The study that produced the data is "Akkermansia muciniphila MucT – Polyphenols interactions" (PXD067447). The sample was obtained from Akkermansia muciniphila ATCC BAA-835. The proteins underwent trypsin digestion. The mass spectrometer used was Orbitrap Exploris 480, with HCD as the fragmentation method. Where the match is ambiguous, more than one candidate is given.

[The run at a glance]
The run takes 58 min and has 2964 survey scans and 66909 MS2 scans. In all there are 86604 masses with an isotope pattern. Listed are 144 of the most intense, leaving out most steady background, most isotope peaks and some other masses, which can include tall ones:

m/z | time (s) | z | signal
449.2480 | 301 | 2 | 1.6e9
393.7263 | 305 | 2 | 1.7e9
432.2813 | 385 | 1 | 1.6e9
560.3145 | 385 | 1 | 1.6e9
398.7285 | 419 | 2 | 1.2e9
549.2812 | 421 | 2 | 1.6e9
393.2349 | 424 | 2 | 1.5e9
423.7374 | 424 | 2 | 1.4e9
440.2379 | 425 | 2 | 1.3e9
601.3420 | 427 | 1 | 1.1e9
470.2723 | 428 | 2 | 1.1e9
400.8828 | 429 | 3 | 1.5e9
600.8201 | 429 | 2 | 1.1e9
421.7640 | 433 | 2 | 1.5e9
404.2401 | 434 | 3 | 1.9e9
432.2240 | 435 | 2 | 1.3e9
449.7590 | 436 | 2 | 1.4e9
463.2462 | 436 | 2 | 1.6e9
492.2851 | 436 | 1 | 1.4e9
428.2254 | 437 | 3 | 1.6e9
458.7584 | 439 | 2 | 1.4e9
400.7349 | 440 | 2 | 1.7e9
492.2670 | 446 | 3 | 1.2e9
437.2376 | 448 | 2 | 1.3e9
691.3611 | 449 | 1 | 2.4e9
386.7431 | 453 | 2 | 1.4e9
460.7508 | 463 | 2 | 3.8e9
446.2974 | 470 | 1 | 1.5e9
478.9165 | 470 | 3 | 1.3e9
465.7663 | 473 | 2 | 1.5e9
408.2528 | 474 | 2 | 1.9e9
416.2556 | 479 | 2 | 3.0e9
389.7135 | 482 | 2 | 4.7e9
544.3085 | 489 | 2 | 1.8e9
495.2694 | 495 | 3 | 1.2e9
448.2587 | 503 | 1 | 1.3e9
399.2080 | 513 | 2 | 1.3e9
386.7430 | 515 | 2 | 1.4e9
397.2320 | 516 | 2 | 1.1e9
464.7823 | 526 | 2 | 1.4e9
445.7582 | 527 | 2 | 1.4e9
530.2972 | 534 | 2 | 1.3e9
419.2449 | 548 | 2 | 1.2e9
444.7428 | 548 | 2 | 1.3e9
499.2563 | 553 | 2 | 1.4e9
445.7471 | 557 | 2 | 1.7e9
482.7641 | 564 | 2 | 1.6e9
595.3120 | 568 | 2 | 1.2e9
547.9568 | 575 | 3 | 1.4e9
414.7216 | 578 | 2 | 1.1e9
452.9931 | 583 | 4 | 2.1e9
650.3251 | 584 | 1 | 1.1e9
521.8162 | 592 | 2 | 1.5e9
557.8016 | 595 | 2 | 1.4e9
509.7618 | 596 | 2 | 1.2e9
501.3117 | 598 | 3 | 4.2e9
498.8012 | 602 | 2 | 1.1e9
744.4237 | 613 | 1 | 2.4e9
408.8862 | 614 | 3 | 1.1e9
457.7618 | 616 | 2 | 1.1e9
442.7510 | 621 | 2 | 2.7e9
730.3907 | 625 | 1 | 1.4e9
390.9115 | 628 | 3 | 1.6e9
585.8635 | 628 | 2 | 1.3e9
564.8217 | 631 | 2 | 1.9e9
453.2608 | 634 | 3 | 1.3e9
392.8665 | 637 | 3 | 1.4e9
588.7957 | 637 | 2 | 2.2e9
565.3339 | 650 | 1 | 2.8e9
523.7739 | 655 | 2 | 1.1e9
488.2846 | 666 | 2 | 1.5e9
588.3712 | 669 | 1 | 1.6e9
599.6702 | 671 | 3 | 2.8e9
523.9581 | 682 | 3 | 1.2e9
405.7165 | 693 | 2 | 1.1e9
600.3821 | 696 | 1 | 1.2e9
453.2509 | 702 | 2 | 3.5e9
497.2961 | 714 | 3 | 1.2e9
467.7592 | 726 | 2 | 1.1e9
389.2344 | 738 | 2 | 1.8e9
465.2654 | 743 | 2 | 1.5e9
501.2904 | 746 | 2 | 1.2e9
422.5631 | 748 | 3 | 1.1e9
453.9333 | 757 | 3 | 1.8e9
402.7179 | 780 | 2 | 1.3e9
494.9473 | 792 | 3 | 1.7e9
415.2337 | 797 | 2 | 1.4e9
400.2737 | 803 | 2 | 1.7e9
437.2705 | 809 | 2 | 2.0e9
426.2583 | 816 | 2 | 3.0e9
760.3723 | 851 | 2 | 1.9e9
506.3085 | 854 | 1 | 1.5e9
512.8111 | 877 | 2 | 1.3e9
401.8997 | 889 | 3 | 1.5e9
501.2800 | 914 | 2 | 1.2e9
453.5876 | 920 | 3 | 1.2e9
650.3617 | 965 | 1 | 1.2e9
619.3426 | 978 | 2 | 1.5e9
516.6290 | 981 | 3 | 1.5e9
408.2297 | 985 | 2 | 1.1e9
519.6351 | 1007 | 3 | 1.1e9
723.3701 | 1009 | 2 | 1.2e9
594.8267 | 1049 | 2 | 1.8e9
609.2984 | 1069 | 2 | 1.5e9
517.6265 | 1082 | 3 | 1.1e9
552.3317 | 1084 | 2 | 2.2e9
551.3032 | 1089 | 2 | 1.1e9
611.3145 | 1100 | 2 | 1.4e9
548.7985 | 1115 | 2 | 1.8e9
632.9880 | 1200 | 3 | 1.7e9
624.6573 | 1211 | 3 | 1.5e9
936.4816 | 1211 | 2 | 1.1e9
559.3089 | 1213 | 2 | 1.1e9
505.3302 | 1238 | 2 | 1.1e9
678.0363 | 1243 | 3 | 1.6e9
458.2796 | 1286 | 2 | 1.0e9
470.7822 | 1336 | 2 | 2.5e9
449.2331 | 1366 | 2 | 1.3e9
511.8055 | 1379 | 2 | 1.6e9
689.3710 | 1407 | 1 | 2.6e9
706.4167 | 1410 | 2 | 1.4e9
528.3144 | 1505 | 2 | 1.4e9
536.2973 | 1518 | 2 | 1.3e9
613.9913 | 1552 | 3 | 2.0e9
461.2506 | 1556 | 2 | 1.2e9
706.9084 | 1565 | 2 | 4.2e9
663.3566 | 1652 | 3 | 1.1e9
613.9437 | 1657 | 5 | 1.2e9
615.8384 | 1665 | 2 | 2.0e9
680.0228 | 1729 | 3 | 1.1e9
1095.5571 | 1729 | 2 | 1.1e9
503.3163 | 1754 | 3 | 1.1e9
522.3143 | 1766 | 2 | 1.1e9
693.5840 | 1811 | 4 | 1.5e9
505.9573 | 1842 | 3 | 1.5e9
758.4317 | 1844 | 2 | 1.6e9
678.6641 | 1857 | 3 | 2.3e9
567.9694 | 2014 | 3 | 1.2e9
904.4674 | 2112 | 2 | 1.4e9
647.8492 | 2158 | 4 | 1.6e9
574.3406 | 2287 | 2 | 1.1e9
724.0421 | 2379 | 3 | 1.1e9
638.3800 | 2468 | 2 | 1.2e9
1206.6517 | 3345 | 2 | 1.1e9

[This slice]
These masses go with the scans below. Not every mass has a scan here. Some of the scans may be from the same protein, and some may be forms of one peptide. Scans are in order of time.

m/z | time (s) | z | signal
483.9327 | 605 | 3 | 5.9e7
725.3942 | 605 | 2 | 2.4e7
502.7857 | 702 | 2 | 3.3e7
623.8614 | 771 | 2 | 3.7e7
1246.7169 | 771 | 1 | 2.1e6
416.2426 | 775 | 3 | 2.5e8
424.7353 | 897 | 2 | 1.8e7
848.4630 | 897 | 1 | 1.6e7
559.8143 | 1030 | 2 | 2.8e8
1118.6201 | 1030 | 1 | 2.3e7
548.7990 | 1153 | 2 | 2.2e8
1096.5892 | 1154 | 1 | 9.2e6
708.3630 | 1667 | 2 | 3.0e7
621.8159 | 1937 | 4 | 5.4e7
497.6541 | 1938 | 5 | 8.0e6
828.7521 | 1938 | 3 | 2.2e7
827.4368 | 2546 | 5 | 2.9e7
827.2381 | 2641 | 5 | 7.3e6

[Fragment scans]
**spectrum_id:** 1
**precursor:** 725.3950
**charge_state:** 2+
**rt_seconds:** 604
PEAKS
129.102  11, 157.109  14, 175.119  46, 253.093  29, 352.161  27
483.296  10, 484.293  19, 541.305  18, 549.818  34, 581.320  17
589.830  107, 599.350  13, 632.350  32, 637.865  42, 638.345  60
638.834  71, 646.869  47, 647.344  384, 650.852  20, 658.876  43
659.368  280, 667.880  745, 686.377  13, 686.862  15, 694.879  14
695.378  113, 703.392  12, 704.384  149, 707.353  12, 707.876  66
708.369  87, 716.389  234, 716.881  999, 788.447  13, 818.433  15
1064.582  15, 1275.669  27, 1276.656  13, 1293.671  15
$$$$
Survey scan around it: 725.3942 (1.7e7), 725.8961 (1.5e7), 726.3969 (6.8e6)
Peaks accounted for:
- parent-NH3++, 716.881
- y11++, 667.880
- y11-NH3++, 659.368
- parent-H2O++, 716.389
- y1+, 175.119
- y9++, 549.818
- y5+, 632.350
- b2+, 253.093
- b3+, 352.161
- b11+, 1275.669
- y9-NH3++, 541.305
- b10++, 581.320
- b7+, 818.433
- y1-H2O+, 157.109
- y10++, 599.350
- y6+, 788.447
Matches: {"DHVPGRRPVFNR": "high, 99%"}
Source protein: Glutamine--tRNA ligase (glnS, B2UNE7)

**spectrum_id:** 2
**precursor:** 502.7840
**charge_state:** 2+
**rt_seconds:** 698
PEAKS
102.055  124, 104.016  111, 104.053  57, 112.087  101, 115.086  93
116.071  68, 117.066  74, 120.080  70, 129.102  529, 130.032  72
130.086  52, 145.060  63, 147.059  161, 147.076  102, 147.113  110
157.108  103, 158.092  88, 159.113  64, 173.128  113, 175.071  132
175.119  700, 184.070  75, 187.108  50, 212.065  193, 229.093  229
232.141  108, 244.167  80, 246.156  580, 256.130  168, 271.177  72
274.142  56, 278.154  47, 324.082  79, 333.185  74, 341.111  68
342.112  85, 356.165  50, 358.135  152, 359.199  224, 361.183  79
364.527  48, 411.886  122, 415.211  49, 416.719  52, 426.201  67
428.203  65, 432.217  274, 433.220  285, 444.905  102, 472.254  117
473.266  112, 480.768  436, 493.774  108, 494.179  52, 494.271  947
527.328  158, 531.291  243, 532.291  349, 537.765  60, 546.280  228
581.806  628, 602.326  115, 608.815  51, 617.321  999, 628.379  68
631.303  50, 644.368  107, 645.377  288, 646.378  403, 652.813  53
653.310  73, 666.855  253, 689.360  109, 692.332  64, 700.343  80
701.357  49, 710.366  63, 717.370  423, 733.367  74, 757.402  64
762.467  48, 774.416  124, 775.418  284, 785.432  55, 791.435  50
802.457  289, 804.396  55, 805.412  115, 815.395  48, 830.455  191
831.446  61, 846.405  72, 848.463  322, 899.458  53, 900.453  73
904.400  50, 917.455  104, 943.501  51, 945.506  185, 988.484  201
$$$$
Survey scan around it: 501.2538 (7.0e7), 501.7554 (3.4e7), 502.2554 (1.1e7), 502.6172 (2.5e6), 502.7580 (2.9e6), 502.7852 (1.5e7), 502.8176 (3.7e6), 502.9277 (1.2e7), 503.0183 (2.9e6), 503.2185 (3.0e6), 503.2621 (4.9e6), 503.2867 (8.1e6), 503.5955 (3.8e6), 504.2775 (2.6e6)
Peaks accounted for:
- parent-NH3++, 494.271
- y1+, 175.119
- b7+, 717.370
- y8+, 848.463
- a8+, 802.457
- b8+, 830.455
- y5+, 527.328
- y7-NH3+, 774.416
- parent-H2O++, 493.774
- y1-H2O+, 157.108
- imm(R-NH3), 112.087
- y1-NH3+, 158.092
- b7-NH3+, 700.343
- y2-NH3+, 271.177
- y6+, 628.379
- y8-NH3+, 831.446
- y7+, 791.435
Matches: {"RGYTPAAIR": "high, 99%"}
Source protein: Glutamine--tRNA ligase (glnS, B2UNE7)
Likely interfering peptide: NNELVAEGR [z=2] - b2+ 229.093, y2+ 232.141, b3+ 358.135, y3+ 361.183, y4+ 432.217, y5+ 531.291

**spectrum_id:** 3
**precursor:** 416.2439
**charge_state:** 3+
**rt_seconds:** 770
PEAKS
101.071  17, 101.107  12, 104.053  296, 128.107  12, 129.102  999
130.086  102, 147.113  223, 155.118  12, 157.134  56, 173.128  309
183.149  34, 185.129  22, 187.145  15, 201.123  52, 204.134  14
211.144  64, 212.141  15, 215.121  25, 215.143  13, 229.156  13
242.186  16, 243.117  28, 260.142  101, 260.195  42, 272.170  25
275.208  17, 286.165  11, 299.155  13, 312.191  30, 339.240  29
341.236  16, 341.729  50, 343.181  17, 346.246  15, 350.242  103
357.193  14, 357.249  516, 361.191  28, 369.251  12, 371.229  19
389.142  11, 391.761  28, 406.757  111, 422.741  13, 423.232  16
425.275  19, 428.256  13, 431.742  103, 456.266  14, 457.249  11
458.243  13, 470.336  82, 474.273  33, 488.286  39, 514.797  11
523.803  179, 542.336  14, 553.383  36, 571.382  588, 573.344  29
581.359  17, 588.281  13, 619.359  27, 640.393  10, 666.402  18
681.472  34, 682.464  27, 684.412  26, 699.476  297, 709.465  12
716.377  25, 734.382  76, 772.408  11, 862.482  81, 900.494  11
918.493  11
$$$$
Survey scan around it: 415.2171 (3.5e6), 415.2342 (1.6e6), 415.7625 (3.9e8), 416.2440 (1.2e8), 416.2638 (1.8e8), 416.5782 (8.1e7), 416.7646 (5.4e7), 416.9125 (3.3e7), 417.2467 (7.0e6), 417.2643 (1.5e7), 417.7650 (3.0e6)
Peaks accounted for:
- y1-H2O+, 129.102
- a2+, 173.128
- y1+, 147.113
- y9++, 523.803
- y7++, 431.742
- y1-NH3+, 130.086
- y7+, 862.482
- y6+, 734.382
- b2+, 201.123
- y8++, 488.286
- y10++, 573.344
- y5+, 619.359
- y6-H2O+, 716.377
- y2+, 275.208
- y7-NH3++, 423.232
- y3+, 346.246
- y7-H2O++, 422.741
- imm(K), 101.107
- y9-H2O++, 514.797
Matches: {"TVALKDSWAKK": "high, 99%"}
Source protein: Glutamine--tRNA ligase (glnS, B2UNE7)

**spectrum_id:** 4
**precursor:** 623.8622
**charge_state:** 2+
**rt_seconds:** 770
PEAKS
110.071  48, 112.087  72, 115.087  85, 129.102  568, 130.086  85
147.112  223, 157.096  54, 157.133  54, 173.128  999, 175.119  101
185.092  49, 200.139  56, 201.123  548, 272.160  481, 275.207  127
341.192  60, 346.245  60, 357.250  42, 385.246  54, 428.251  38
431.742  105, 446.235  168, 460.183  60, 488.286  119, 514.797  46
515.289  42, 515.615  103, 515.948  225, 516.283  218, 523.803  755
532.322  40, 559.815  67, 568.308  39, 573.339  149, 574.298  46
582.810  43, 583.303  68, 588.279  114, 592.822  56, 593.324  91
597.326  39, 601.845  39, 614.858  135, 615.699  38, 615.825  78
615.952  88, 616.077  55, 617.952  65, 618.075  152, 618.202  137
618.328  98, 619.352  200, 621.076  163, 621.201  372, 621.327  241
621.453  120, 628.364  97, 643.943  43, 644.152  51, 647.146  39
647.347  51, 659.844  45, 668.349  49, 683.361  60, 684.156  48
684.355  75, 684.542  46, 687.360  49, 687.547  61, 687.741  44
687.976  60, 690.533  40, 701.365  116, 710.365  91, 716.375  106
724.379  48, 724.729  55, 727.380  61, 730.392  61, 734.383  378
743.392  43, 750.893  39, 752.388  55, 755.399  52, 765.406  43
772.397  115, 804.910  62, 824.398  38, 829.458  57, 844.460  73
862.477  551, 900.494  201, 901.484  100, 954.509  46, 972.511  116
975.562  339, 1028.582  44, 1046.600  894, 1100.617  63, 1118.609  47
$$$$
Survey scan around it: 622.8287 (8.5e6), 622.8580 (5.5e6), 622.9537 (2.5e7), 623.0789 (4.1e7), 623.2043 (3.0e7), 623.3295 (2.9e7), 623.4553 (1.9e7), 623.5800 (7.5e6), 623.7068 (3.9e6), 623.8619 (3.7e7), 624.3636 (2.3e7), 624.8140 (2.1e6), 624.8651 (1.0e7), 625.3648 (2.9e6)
The same neutral mass as scan 3, in a different charge state and at about the same time. The peaks in common include scan 3's y3+, y5+, y6+, y7+, y7++, y8++, y9++ and y10++.
Peaks accounted for:
- a2+, 173.128
- y9+, 1046.600
- y9++, 523.803
- y1-H2O+, 129.102
- y7+, 862.477
- b2+, 201.123
- b3+, 272.160
- y6+, 734.383
- y8+, 975.562
- y1+, 147.112
- y5+, 619.352
- y10++, 573.339
- parent-H2O++, 614.858
- y2+, 275.207
- y8++, 488.286
- b9+, 972.511
- y6-H2O+, 716.375
- y7++, 431.742
- b8+, 901.484
- b6+, 628.364
- y1-NH3+, 130.086
- y7-H2O+, 844.460
- b10+, 1100.617
- y3+, 346.245
- internal DSWA, 460.183
- internal AK, 200.139
- b4+, 385.246
- b9-H2O+, 954.509
- y9-H2O++, 514.797
- y9-H2O+, 1028.582
- a4+, 357.250
- y4+, 532.322
- internal ALKD, 428.251
Matches: {"TVALKDSWAKK": "high, 99%"}
Source protein: Glutamine--tRNA ligase (glnS, B2UNE7)

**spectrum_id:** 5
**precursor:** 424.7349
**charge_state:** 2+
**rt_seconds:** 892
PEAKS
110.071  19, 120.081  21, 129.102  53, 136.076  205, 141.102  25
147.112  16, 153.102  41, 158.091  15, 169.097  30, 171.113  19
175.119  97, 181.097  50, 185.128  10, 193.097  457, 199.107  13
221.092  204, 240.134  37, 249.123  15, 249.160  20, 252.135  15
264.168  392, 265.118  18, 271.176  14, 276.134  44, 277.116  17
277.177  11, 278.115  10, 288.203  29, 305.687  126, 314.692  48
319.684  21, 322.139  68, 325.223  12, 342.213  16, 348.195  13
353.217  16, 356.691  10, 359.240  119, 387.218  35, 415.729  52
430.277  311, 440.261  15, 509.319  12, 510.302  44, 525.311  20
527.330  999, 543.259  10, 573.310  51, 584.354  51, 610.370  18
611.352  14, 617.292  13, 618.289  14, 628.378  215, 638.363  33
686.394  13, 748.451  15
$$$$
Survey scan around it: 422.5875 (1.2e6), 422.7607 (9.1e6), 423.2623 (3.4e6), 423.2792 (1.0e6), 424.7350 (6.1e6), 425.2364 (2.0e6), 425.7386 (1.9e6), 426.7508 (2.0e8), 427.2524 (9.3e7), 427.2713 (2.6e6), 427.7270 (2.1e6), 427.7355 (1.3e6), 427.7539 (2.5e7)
Against scan 2, the neutral mass is about 156.10 Da lighter. The peaks in common include that scan's y1+, y5+ and y6+.
Peaks accounted for:
- y5+, 527.330
- a2+, 193.097
- y5++, 264.168
- y4+, 430.277
- y6+, 628.378
- imm(Y), 136.076
- b2+, 221.092
- y6-H2O++, 305.687
- y3+, 359.240
- y1+, 175.119
- b3+, 322.139
- parent-H2O++, 415.729
- internal TP-H2O, 181.097
- y6++, 314.692
- y5-NH3+, 510.302
- internal PAA, 240.134
- y7-H2O++, 387.218
- internal PA, 169.097
- y2+, 288.203
- internal PA-CO, 141.102
- internal TP-CO, 171.113
- internal YT, 265.118
- y6-H2O+, 610.370
- y3-NH3+, 342.213
- internal PAAI, 353.217
- y1-NH3+, 158.091
- y2-NH3+, 271.176
- y6-NH3+, 611.352
- internal TP, 199.107
- internal AI, 185.128
- b6-H2O+, 543.259
Matches: {"GYTPAAIR": "high, 99%"}
Source protein: Glutamine--tRNA ligase (glnS, B2UNE7)

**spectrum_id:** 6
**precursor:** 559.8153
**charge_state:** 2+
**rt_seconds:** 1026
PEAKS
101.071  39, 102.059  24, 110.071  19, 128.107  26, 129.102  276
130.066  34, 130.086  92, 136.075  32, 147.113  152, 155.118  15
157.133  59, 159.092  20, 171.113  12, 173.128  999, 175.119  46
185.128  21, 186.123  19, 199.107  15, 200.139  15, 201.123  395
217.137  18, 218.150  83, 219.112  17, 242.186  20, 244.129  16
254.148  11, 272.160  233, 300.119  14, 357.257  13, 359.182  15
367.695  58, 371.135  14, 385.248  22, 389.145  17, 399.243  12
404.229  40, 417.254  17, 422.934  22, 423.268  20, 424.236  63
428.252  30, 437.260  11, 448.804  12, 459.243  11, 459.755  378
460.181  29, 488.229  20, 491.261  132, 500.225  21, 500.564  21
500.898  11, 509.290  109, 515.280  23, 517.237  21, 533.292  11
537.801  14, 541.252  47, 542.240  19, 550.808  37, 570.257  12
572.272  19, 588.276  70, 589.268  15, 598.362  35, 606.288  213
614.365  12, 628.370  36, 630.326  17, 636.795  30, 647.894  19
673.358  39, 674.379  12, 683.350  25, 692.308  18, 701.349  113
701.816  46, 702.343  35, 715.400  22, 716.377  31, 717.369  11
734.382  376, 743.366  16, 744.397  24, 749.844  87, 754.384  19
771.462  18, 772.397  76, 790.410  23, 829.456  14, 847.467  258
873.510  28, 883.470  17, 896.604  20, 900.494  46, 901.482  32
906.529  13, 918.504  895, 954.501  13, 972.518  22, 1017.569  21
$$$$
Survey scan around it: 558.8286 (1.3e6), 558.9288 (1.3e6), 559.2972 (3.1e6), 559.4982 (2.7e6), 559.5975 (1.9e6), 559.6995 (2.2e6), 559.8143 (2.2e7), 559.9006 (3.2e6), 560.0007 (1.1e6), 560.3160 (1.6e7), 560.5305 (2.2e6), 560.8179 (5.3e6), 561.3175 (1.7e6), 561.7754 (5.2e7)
Relative to scan 4, this peptide measures about 128.09 Da lighter. Shared peaks include scan 4's b2+, b3+, b4+, b6+, b8+, b9+ and y1+. Shifted by that mass: scan 4's y3+ to 218.150 (y2+ here), y4+ to 404.229 (y3+ here), y5+ to 491.261 (y4+ here), y6+ to 606.288 (y5+ here), y7+ to 734.382 (y6+ here).
Peaks accounted for:
- a2+, 173.128
- y8+, 918.504
- b2+, 201.123
- y8++, 459.755
- y6+, 734.382
- y1-H2O+, 129.102
- y7+, 847.467
- b3+, 272.160
- y5+, 606.288
- y1+, 147.113
- y4+, 491.261
- y9++, 509.290
- y1-NH3+, 130.086
- y2+, 218.150
- y5-H2O+, 588.276
- y7++, 424.236
- internal AL-CO, 157.133
- y6++, 367.695
- y8-H2O+, 900.494
- y3+, 404.229
- parent-H2O++, 550.808
- b6+, 628.370
- b8+, 901.482
- y6-H2O+, 716.377
- internal ALKD, 428.252
- internal DSWA, 460.181
- b7+, 715.400
- b9+, 972.518
- b4+, 385.248
- internal AL, 185.128
- y9+, 1017.569
- internal KDSW, 517.237
- imm(W), 159.092
- internal LK, 242.186
- b8-H2O+, 883.470
- internal DSW, 389.145
- internal KD, 244.129
- y2-H2O+, 200.139
- y6-NH3++, 359.182
- internal DSW-H2O, 371.135
- y7-H2O+, 829.456
- b9-H2O+, 954.501
- internal VA, 171.113
- b3-H2O+, 254.148
Matches: {"TVALKDSWAK": "high, 99%"}
Source protein: Glutamine--tRNA ligase (glnS, B2UNE7)

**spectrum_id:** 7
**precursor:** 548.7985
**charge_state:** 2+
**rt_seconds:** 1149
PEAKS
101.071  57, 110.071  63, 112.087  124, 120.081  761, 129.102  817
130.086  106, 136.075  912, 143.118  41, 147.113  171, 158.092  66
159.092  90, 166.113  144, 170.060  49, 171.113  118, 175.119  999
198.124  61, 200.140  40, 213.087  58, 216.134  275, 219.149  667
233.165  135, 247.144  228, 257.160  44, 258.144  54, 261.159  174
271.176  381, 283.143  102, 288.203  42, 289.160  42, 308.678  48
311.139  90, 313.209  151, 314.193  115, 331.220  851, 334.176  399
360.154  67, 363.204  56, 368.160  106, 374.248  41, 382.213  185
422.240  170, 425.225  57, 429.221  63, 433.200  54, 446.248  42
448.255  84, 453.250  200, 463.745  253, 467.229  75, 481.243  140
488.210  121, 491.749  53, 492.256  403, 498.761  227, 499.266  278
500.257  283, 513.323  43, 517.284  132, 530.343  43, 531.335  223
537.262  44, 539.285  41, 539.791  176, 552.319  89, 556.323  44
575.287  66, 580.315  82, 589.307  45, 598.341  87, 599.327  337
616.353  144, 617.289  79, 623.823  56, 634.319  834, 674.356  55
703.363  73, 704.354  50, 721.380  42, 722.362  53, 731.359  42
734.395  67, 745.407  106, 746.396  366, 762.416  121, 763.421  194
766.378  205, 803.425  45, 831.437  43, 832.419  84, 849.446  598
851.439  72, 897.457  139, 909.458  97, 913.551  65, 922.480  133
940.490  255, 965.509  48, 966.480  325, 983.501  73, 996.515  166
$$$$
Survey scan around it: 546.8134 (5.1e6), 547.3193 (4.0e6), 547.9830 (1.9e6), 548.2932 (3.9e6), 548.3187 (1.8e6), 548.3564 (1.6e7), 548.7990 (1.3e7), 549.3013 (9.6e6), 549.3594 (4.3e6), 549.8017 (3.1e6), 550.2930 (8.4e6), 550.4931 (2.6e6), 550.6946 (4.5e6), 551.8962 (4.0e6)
Peaks accounted for:
- y1+, 175.119
- imm(Y), 136.075
- y2+, 331.220
- imm(F), 120.081
- internal FV-CO, 219.149
- y8++, 492.256
- b3+, 334.176
- y6-NH3+, 746.396
- y5-NH3+, 599.327
- y8-NH3+, 966.480
- y4-NH3+, 500.257
- y7++, 463.745
- internal FV, 247.144
- b7+, 766.378
- a4+, 453.250
- y6+, 763.421
- y6++, 382.213
- parent-H2O++, 539.791
- y2-H2O+, 313.209
- y5+, 616.353
- b4+, 481.243
- b8+, 922.480
- y4+, 517.284
- imm(R-NH3), 112.087
- b2+, 171.113
- y2-NH3+, 314.193
- y6-H2O+, 745.407
- internal GYF, 368.160
- internal YF-CO, 283.143
- y7-NH3+, 909.458
- internal YF, 311.139
- a5+, 552.319
- y5-H2O+, 598.341
- b5+, 580.315
- internal GYFV, 467.229
- y8+, 983.501
- y1-NH3+, 158.092
- y3-NH3+, 429.221
- y5++, 308.678
- y3+, 446.248
- a2+, 143.118
Matches: {"LGYFVADRR": "high, 99%"}
Source protein: Glutamine--tRNA ligase (glnS, B2UNE7)

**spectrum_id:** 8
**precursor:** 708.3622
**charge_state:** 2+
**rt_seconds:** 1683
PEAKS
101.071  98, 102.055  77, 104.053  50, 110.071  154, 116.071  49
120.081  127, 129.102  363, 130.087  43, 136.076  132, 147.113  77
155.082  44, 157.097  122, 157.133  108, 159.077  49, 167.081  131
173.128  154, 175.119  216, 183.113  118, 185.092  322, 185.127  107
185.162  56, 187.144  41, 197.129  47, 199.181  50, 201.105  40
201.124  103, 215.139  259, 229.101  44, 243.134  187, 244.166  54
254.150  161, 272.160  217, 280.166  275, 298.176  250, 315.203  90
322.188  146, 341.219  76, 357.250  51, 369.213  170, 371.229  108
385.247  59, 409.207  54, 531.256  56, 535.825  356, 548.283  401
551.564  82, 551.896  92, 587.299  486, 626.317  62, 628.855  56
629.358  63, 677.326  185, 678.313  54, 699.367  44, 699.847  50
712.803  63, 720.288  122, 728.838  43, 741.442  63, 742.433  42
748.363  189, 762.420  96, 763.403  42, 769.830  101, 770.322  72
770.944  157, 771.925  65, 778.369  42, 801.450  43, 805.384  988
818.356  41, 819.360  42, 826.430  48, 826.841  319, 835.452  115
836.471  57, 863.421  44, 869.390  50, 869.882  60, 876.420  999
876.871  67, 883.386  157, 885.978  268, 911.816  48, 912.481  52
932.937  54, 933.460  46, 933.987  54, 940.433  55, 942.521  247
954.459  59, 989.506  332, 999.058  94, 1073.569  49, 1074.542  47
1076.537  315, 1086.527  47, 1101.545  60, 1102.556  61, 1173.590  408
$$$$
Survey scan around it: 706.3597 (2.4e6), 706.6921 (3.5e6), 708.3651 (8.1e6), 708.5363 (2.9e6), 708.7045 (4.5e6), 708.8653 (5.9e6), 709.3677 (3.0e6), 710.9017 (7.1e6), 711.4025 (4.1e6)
Peaks accounted for:
- y8+, 876.420
- y7+, 805.384
- y11++, 587.299
- y11+, 1173.590
- y4+, 548.283
- y9+, 989.506
- internal PS, 185.092
- y10+, 1076.537
- internal PSL-H2O, 280.166
- a2+, 215.139
- internal PSL, 298.176
- internal SLA, 272.160
- y1+, 175.119
- y6+, 748.363
- b2+, 243.134
- y5+, 677.326
- internal PSLA, 369.213
- internal SLA-H2O, 254.150
- internal SL-CO, 173.128
- y2+, 322.188
- internal PS-H2O, 167.081
- imm(F), 120.081
- internal PS-CO, 157.097
- internal SL-H2O, 183.113
- internal LA-CO, 157.133
- internal LA, 185.127
- internal SL, 201.124
- imm(E), 102.055
- y4-NH3+, 531.256
- b4-H2O+, 409.207
- parent-NH3++, 699.847
Matches: {"LEPSLAGAEPEFR": "high, 98%"}
Source protein: Glutamine--tRNA ligase (glnS, B2UNE7)

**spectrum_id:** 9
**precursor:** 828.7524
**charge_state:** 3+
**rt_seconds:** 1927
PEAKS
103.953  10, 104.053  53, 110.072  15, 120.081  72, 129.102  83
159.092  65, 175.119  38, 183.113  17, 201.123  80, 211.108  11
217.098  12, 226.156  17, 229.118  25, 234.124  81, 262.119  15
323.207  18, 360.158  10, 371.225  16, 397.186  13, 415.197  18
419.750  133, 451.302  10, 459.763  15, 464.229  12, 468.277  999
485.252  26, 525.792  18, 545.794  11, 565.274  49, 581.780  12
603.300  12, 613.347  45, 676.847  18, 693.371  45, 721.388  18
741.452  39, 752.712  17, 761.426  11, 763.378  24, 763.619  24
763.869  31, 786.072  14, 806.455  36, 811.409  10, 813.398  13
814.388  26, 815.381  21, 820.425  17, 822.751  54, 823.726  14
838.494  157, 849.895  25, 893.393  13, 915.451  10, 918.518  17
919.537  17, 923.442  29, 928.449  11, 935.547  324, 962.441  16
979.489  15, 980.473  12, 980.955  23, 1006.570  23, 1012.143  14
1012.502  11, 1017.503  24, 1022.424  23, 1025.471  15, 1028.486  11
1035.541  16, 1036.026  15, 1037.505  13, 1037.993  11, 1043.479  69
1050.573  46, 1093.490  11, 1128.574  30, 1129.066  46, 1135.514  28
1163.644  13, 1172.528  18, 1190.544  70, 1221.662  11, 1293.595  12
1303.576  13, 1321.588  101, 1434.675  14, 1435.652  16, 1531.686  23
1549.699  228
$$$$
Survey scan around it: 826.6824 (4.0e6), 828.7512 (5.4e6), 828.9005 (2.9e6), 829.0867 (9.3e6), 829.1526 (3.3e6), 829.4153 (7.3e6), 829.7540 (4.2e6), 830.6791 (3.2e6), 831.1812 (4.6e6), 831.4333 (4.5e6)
Peaks accounted for:
- y7++, 468.277
- y7+, 935.547
- b12+, 1549.699
- y6+, 838.494
- y6++, 419.750
- b10+, 1321.588
- a2+, 201.123
- imm(F), 120.081
- b9+, 1190.544
- b8+, 1043.479
- imm(W), 159.092
- parent-H2O+++, 822.751
- imm(M), 104.053
- y8+, 1050.573
- y17++ M+1, 1129.066
- y4+, 613.347
- y1+, 175.119
- y17++, 1128.574
- y3+, 485.252
- b2+, 229.118
- b12-H2O+, 1531.686
- y11++, 721.388
- b3+, 415.197
- internal PPK, 323.207
- b9-H2O+, 1172.528
- y8++, 525.792
- y7-NH3+, 918.518
- y17+++, 752.712
- internal PK, 226.156
- y16++, 1035.541
- y5++, 371.225
- b8-H2O+, 1025.471
- y7-NH3++, 459.763
- b11+, 1434.675
- y9+, 1163.644
- b3-H2O+, 397.186
- b10-H2O+, 1303.576
- a10+, 1293.595
- b7+, 928.449
- b2-H2O+, 211.108
- internal MLD, 360.158
- internal PPKK, 451.302
Matches: {"EVWIERDDFMLDPPKKYFR": "high, 99%"}
Source protein: Glutamine--tRNA ligase (glnS, B2UNE7)

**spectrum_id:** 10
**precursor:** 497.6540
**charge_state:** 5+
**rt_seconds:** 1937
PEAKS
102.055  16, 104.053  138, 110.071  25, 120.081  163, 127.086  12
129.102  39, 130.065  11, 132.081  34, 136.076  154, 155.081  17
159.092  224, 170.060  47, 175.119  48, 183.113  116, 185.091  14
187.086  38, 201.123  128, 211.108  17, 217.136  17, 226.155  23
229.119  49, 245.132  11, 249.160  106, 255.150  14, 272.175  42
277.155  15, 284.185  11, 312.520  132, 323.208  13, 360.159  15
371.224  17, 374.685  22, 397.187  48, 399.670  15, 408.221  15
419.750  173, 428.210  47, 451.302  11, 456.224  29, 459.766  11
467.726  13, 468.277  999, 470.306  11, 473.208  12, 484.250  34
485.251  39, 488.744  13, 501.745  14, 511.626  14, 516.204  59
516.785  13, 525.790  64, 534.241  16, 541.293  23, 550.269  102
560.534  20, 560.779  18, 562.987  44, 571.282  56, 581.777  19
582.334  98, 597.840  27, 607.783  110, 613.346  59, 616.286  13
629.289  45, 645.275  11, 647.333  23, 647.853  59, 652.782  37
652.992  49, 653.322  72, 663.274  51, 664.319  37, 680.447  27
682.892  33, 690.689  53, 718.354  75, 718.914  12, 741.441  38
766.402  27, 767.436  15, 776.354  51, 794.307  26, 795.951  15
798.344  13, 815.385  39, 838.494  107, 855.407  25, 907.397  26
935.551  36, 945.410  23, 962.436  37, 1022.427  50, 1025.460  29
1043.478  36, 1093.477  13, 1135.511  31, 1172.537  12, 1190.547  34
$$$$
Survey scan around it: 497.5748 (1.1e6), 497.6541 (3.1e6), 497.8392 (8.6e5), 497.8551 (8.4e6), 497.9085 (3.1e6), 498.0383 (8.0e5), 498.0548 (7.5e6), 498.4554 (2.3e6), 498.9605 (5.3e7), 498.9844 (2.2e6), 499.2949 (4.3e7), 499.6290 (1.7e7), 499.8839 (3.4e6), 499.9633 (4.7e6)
The same neutral mass as scan 9, in a different charge state and at about the same time. Recurring here: scan 9's y3+, y4+, y5++, y6+, y6++, y7+, y7++ and y8++.
Peaks accounted for:
- y7++, 468.277
- imm(W), 159.092
- y6++, 419.750
- imm(F), 120.081
- imm(Y), 136.076
- imm(M), 104.053
- y7+++, 312.520
- a2+, 201.123
- y6+, 838.494
- y9++, 582.334
- y15+++ M+1, 653.322
- y8++, 525.790
- internal ERDD, 516.204
- y4+, 613.346
- y10++, 647.853
- y16+++, 690.689
- b2+, 229.119
- y15+++, 652.992
- b3-H2O+, 397.187
- y1+, 175.119
- y3+, 485.251
- y5+, 741.441
- b10-NH3++, 652.782
- b8+, 1043.478
- y7+, 935.551
- b9+, 1190.547
- b8-H2O+, 1025.460
- internal PK, 226.155
- b2-H2O+, 211.108
- y5++, 371.224
- internal ML-CO, 217.136
- a1+, 102.055
- internal MLD, 360.159
- internal PPK, 323.208
- y8-H2O++, 516.785
- b9-H2O+, 1172.537
- y7-NH3++, 459.766
- internal ML, 245.132
- internal PPKK, 451.302
Matches: {"EVWIERDDFMLDPPKKYFR": "high, 99%"}
Source protein: Glutamine--tRNA ligase (glnS, B2UNE7)

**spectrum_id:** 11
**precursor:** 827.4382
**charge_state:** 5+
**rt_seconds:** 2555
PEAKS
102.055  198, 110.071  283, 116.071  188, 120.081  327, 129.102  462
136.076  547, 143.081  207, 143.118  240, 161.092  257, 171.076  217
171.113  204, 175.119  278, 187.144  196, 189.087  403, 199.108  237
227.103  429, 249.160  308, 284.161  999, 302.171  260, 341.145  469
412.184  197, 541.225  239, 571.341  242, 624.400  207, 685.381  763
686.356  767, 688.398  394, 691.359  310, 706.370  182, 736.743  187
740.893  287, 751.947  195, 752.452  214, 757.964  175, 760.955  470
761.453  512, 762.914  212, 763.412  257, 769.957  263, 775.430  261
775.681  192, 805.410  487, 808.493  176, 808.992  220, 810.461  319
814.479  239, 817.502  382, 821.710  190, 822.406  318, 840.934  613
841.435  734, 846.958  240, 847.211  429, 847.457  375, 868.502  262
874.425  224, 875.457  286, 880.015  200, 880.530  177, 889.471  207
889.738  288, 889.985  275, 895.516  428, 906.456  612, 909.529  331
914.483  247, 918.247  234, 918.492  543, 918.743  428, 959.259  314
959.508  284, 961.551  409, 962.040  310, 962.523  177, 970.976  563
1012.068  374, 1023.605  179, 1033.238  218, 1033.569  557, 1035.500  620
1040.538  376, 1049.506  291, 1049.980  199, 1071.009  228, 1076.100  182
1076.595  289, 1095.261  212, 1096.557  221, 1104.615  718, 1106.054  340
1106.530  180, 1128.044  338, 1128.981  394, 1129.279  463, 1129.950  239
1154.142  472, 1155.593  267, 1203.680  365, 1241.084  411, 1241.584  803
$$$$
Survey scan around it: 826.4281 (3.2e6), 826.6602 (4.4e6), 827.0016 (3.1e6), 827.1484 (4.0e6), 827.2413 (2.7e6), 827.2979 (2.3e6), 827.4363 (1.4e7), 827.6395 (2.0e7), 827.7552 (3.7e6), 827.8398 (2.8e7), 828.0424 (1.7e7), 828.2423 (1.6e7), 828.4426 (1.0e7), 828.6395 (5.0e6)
Peaks accounted for:
- y22++ M+1, 1241.584
- y6+, 686.356
- b6+, 685.381
- y15++ M+1, 841.435
- y18++, 1035.500
- y15++, 840.934
- y16++, 906.456
- y17++, 970.976
- b14-NH3++, 761.453
- y14++, 805.410
- b14-H2O++, 760.955
- internal PEN, 341.145
- b8+, 895.516
- y22++, 1241.084
- b19+++, 688.398
- b15-H2O++, 817.502
- y9+, 1040.538
- y20++, 1128.044
- y12++, 691.359
- y13++, 740.893
- y1+, 175.119
- b14++, 769.957
- b5+, 571.341
- internal PENAE, 541.225
- y19++, 1071.009
- imm(E), 102.055
- internal PENA, 412.184
- b9+, 1023.605
Matches: {"RMAVLNPLKVTITTLPENAEEMAEVLNNPEKPEEGVR as its M+1 isotope": "high, 98%"}
Source protein: Glutamine--tRNA ligase (glnS, B2UNE7)

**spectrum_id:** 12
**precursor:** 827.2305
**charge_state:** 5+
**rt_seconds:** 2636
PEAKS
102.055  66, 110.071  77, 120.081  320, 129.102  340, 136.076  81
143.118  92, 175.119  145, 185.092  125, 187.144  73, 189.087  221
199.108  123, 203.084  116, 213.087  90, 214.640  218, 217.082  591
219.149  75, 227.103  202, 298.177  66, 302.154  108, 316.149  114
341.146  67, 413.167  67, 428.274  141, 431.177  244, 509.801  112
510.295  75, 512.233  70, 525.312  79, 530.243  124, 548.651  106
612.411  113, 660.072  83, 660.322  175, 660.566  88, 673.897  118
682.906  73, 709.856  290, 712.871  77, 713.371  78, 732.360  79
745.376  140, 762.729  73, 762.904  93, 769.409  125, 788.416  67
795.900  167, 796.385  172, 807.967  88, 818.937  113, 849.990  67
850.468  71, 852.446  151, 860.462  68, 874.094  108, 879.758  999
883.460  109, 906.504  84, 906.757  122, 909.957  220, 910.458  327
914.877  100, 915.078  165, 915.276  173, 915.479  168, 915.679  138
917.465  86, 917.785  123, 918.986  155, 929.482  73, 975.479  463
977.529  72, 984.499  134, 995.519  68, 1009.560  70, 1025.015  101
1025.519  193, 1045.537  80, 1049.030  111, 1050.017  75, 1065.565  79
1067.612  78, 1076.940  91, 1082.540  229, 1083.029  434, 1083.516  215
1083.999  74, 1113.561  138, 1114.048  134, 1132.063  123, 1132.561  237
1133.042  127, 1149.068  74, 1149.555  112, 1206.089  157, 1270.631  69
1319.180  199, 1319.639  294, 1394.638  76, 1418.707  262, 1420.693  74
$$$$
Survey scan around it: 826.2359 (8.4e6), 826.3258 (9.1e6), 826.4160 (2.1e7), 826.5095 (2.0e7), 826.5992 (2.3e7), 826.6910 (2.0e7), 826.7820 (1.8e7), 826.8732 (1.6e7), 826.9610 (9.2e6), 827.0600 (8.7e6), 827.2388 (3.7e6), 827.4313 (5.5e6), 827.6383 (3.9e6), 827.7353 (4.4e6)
Peaks accounted for:
- y23+++, 879.758
- y17-H2O++, 975.479
- y16-NH3++, 910.458
- y9-NH3+, 1082.540
- y21++, 1206.089
- y16++, 918.986
- y1+, 175.119
- y19++, 1113.561
- y17++, 984.499
- y13++, 769.409
- b2+, 203.084
- y14++, 818.937
- y18++, 1049.030
- y15++, 883.460
- b3+, 302.154
- y24+++, 917.465
- b10-H2O++, 525.312
- b10+, 1067.612
- y12++ M+1, 713.371
- y12++, 712.871
- y20++, 1149.068
- b13-H2O++, 682.906
- b19-H2O++, 1009.560
- internal PEEGV, 512.233
- y22++, 1270.631
- internal PEEG, 413.167
- internal PEN, 341.146
- imm(E), 102.055
Matches: {"MAVLNPLKVTITTLPENAEEMAEVLNNPEKPEEGVRR": "fairly high, 90%"}
Source protein: Glutamine--tRNA ligase (glnS, B2UNE7)
Likely interfering peptide: SEVDVMDLTAPFEENWELARK [z=3] - b2+ 217.082, b3+ 316.149, b4+ 431.177, b5+ 530.243, y11+ 1418.707

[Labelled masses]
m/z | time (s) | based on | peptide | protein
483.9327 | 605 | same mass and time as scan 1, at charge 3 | DHVPGRRPVFNR | glnS
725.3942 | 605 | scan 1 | DHVPGRRPVFNR | glnS
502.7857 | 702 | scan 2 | RGYTPAAIR | glnS
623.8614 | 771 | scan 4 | TVALKDSWAKK | glnS
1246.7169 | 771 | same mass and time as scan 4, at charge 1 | TVALKDSWAKK | glnS
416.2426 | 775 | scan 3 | TVALKDSWAKK | glnS
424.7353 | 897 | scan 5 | GYTPAAIR | glnS
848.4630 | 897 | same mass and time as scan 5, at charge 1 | GYTPAAIR | glnS
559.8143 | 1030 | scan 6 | TVALKDSWAK | glnS
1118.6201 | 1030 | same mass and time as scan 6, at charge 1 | TVALKDSWAK | glnS
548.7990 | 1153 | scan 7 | LGYFVADRR | glnS
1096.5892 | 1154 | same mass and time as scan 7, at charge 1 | LGYFVADRR | glnS
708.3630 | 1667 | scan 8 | LEPSLAGAEPEFR | glnS
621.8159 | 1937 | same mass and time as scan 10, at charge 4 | EVWIERDDFMLDPPKKYFR | glnS
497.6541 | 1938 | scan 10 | EVWIERDDFMLDPPKKYFR | glnS
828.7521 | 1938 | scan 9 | EVWIERDDFMLDPPKKYFR | glnS
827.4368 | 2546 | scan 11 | RMAVLNPLKVTITTLPENAEEMAEVLNNPEKPEEGVR as its M+1 isotope | glnS
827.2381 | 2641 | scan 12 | MAVLNPLKVTITTLPENAEEMAEVLNNPEKPEEGVRR | glnS

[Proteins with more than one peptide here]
- Scans 1, 2, 3, 4, 5, 6, 7, 8, 9, 10, 11 and 12: 10 peptides of Glutamine--tRNA ligase (glnS, B2UNE7). These scans cover residues 301-309, 344-381, 387-405, 508-520 and 526-557 of its 559 residues.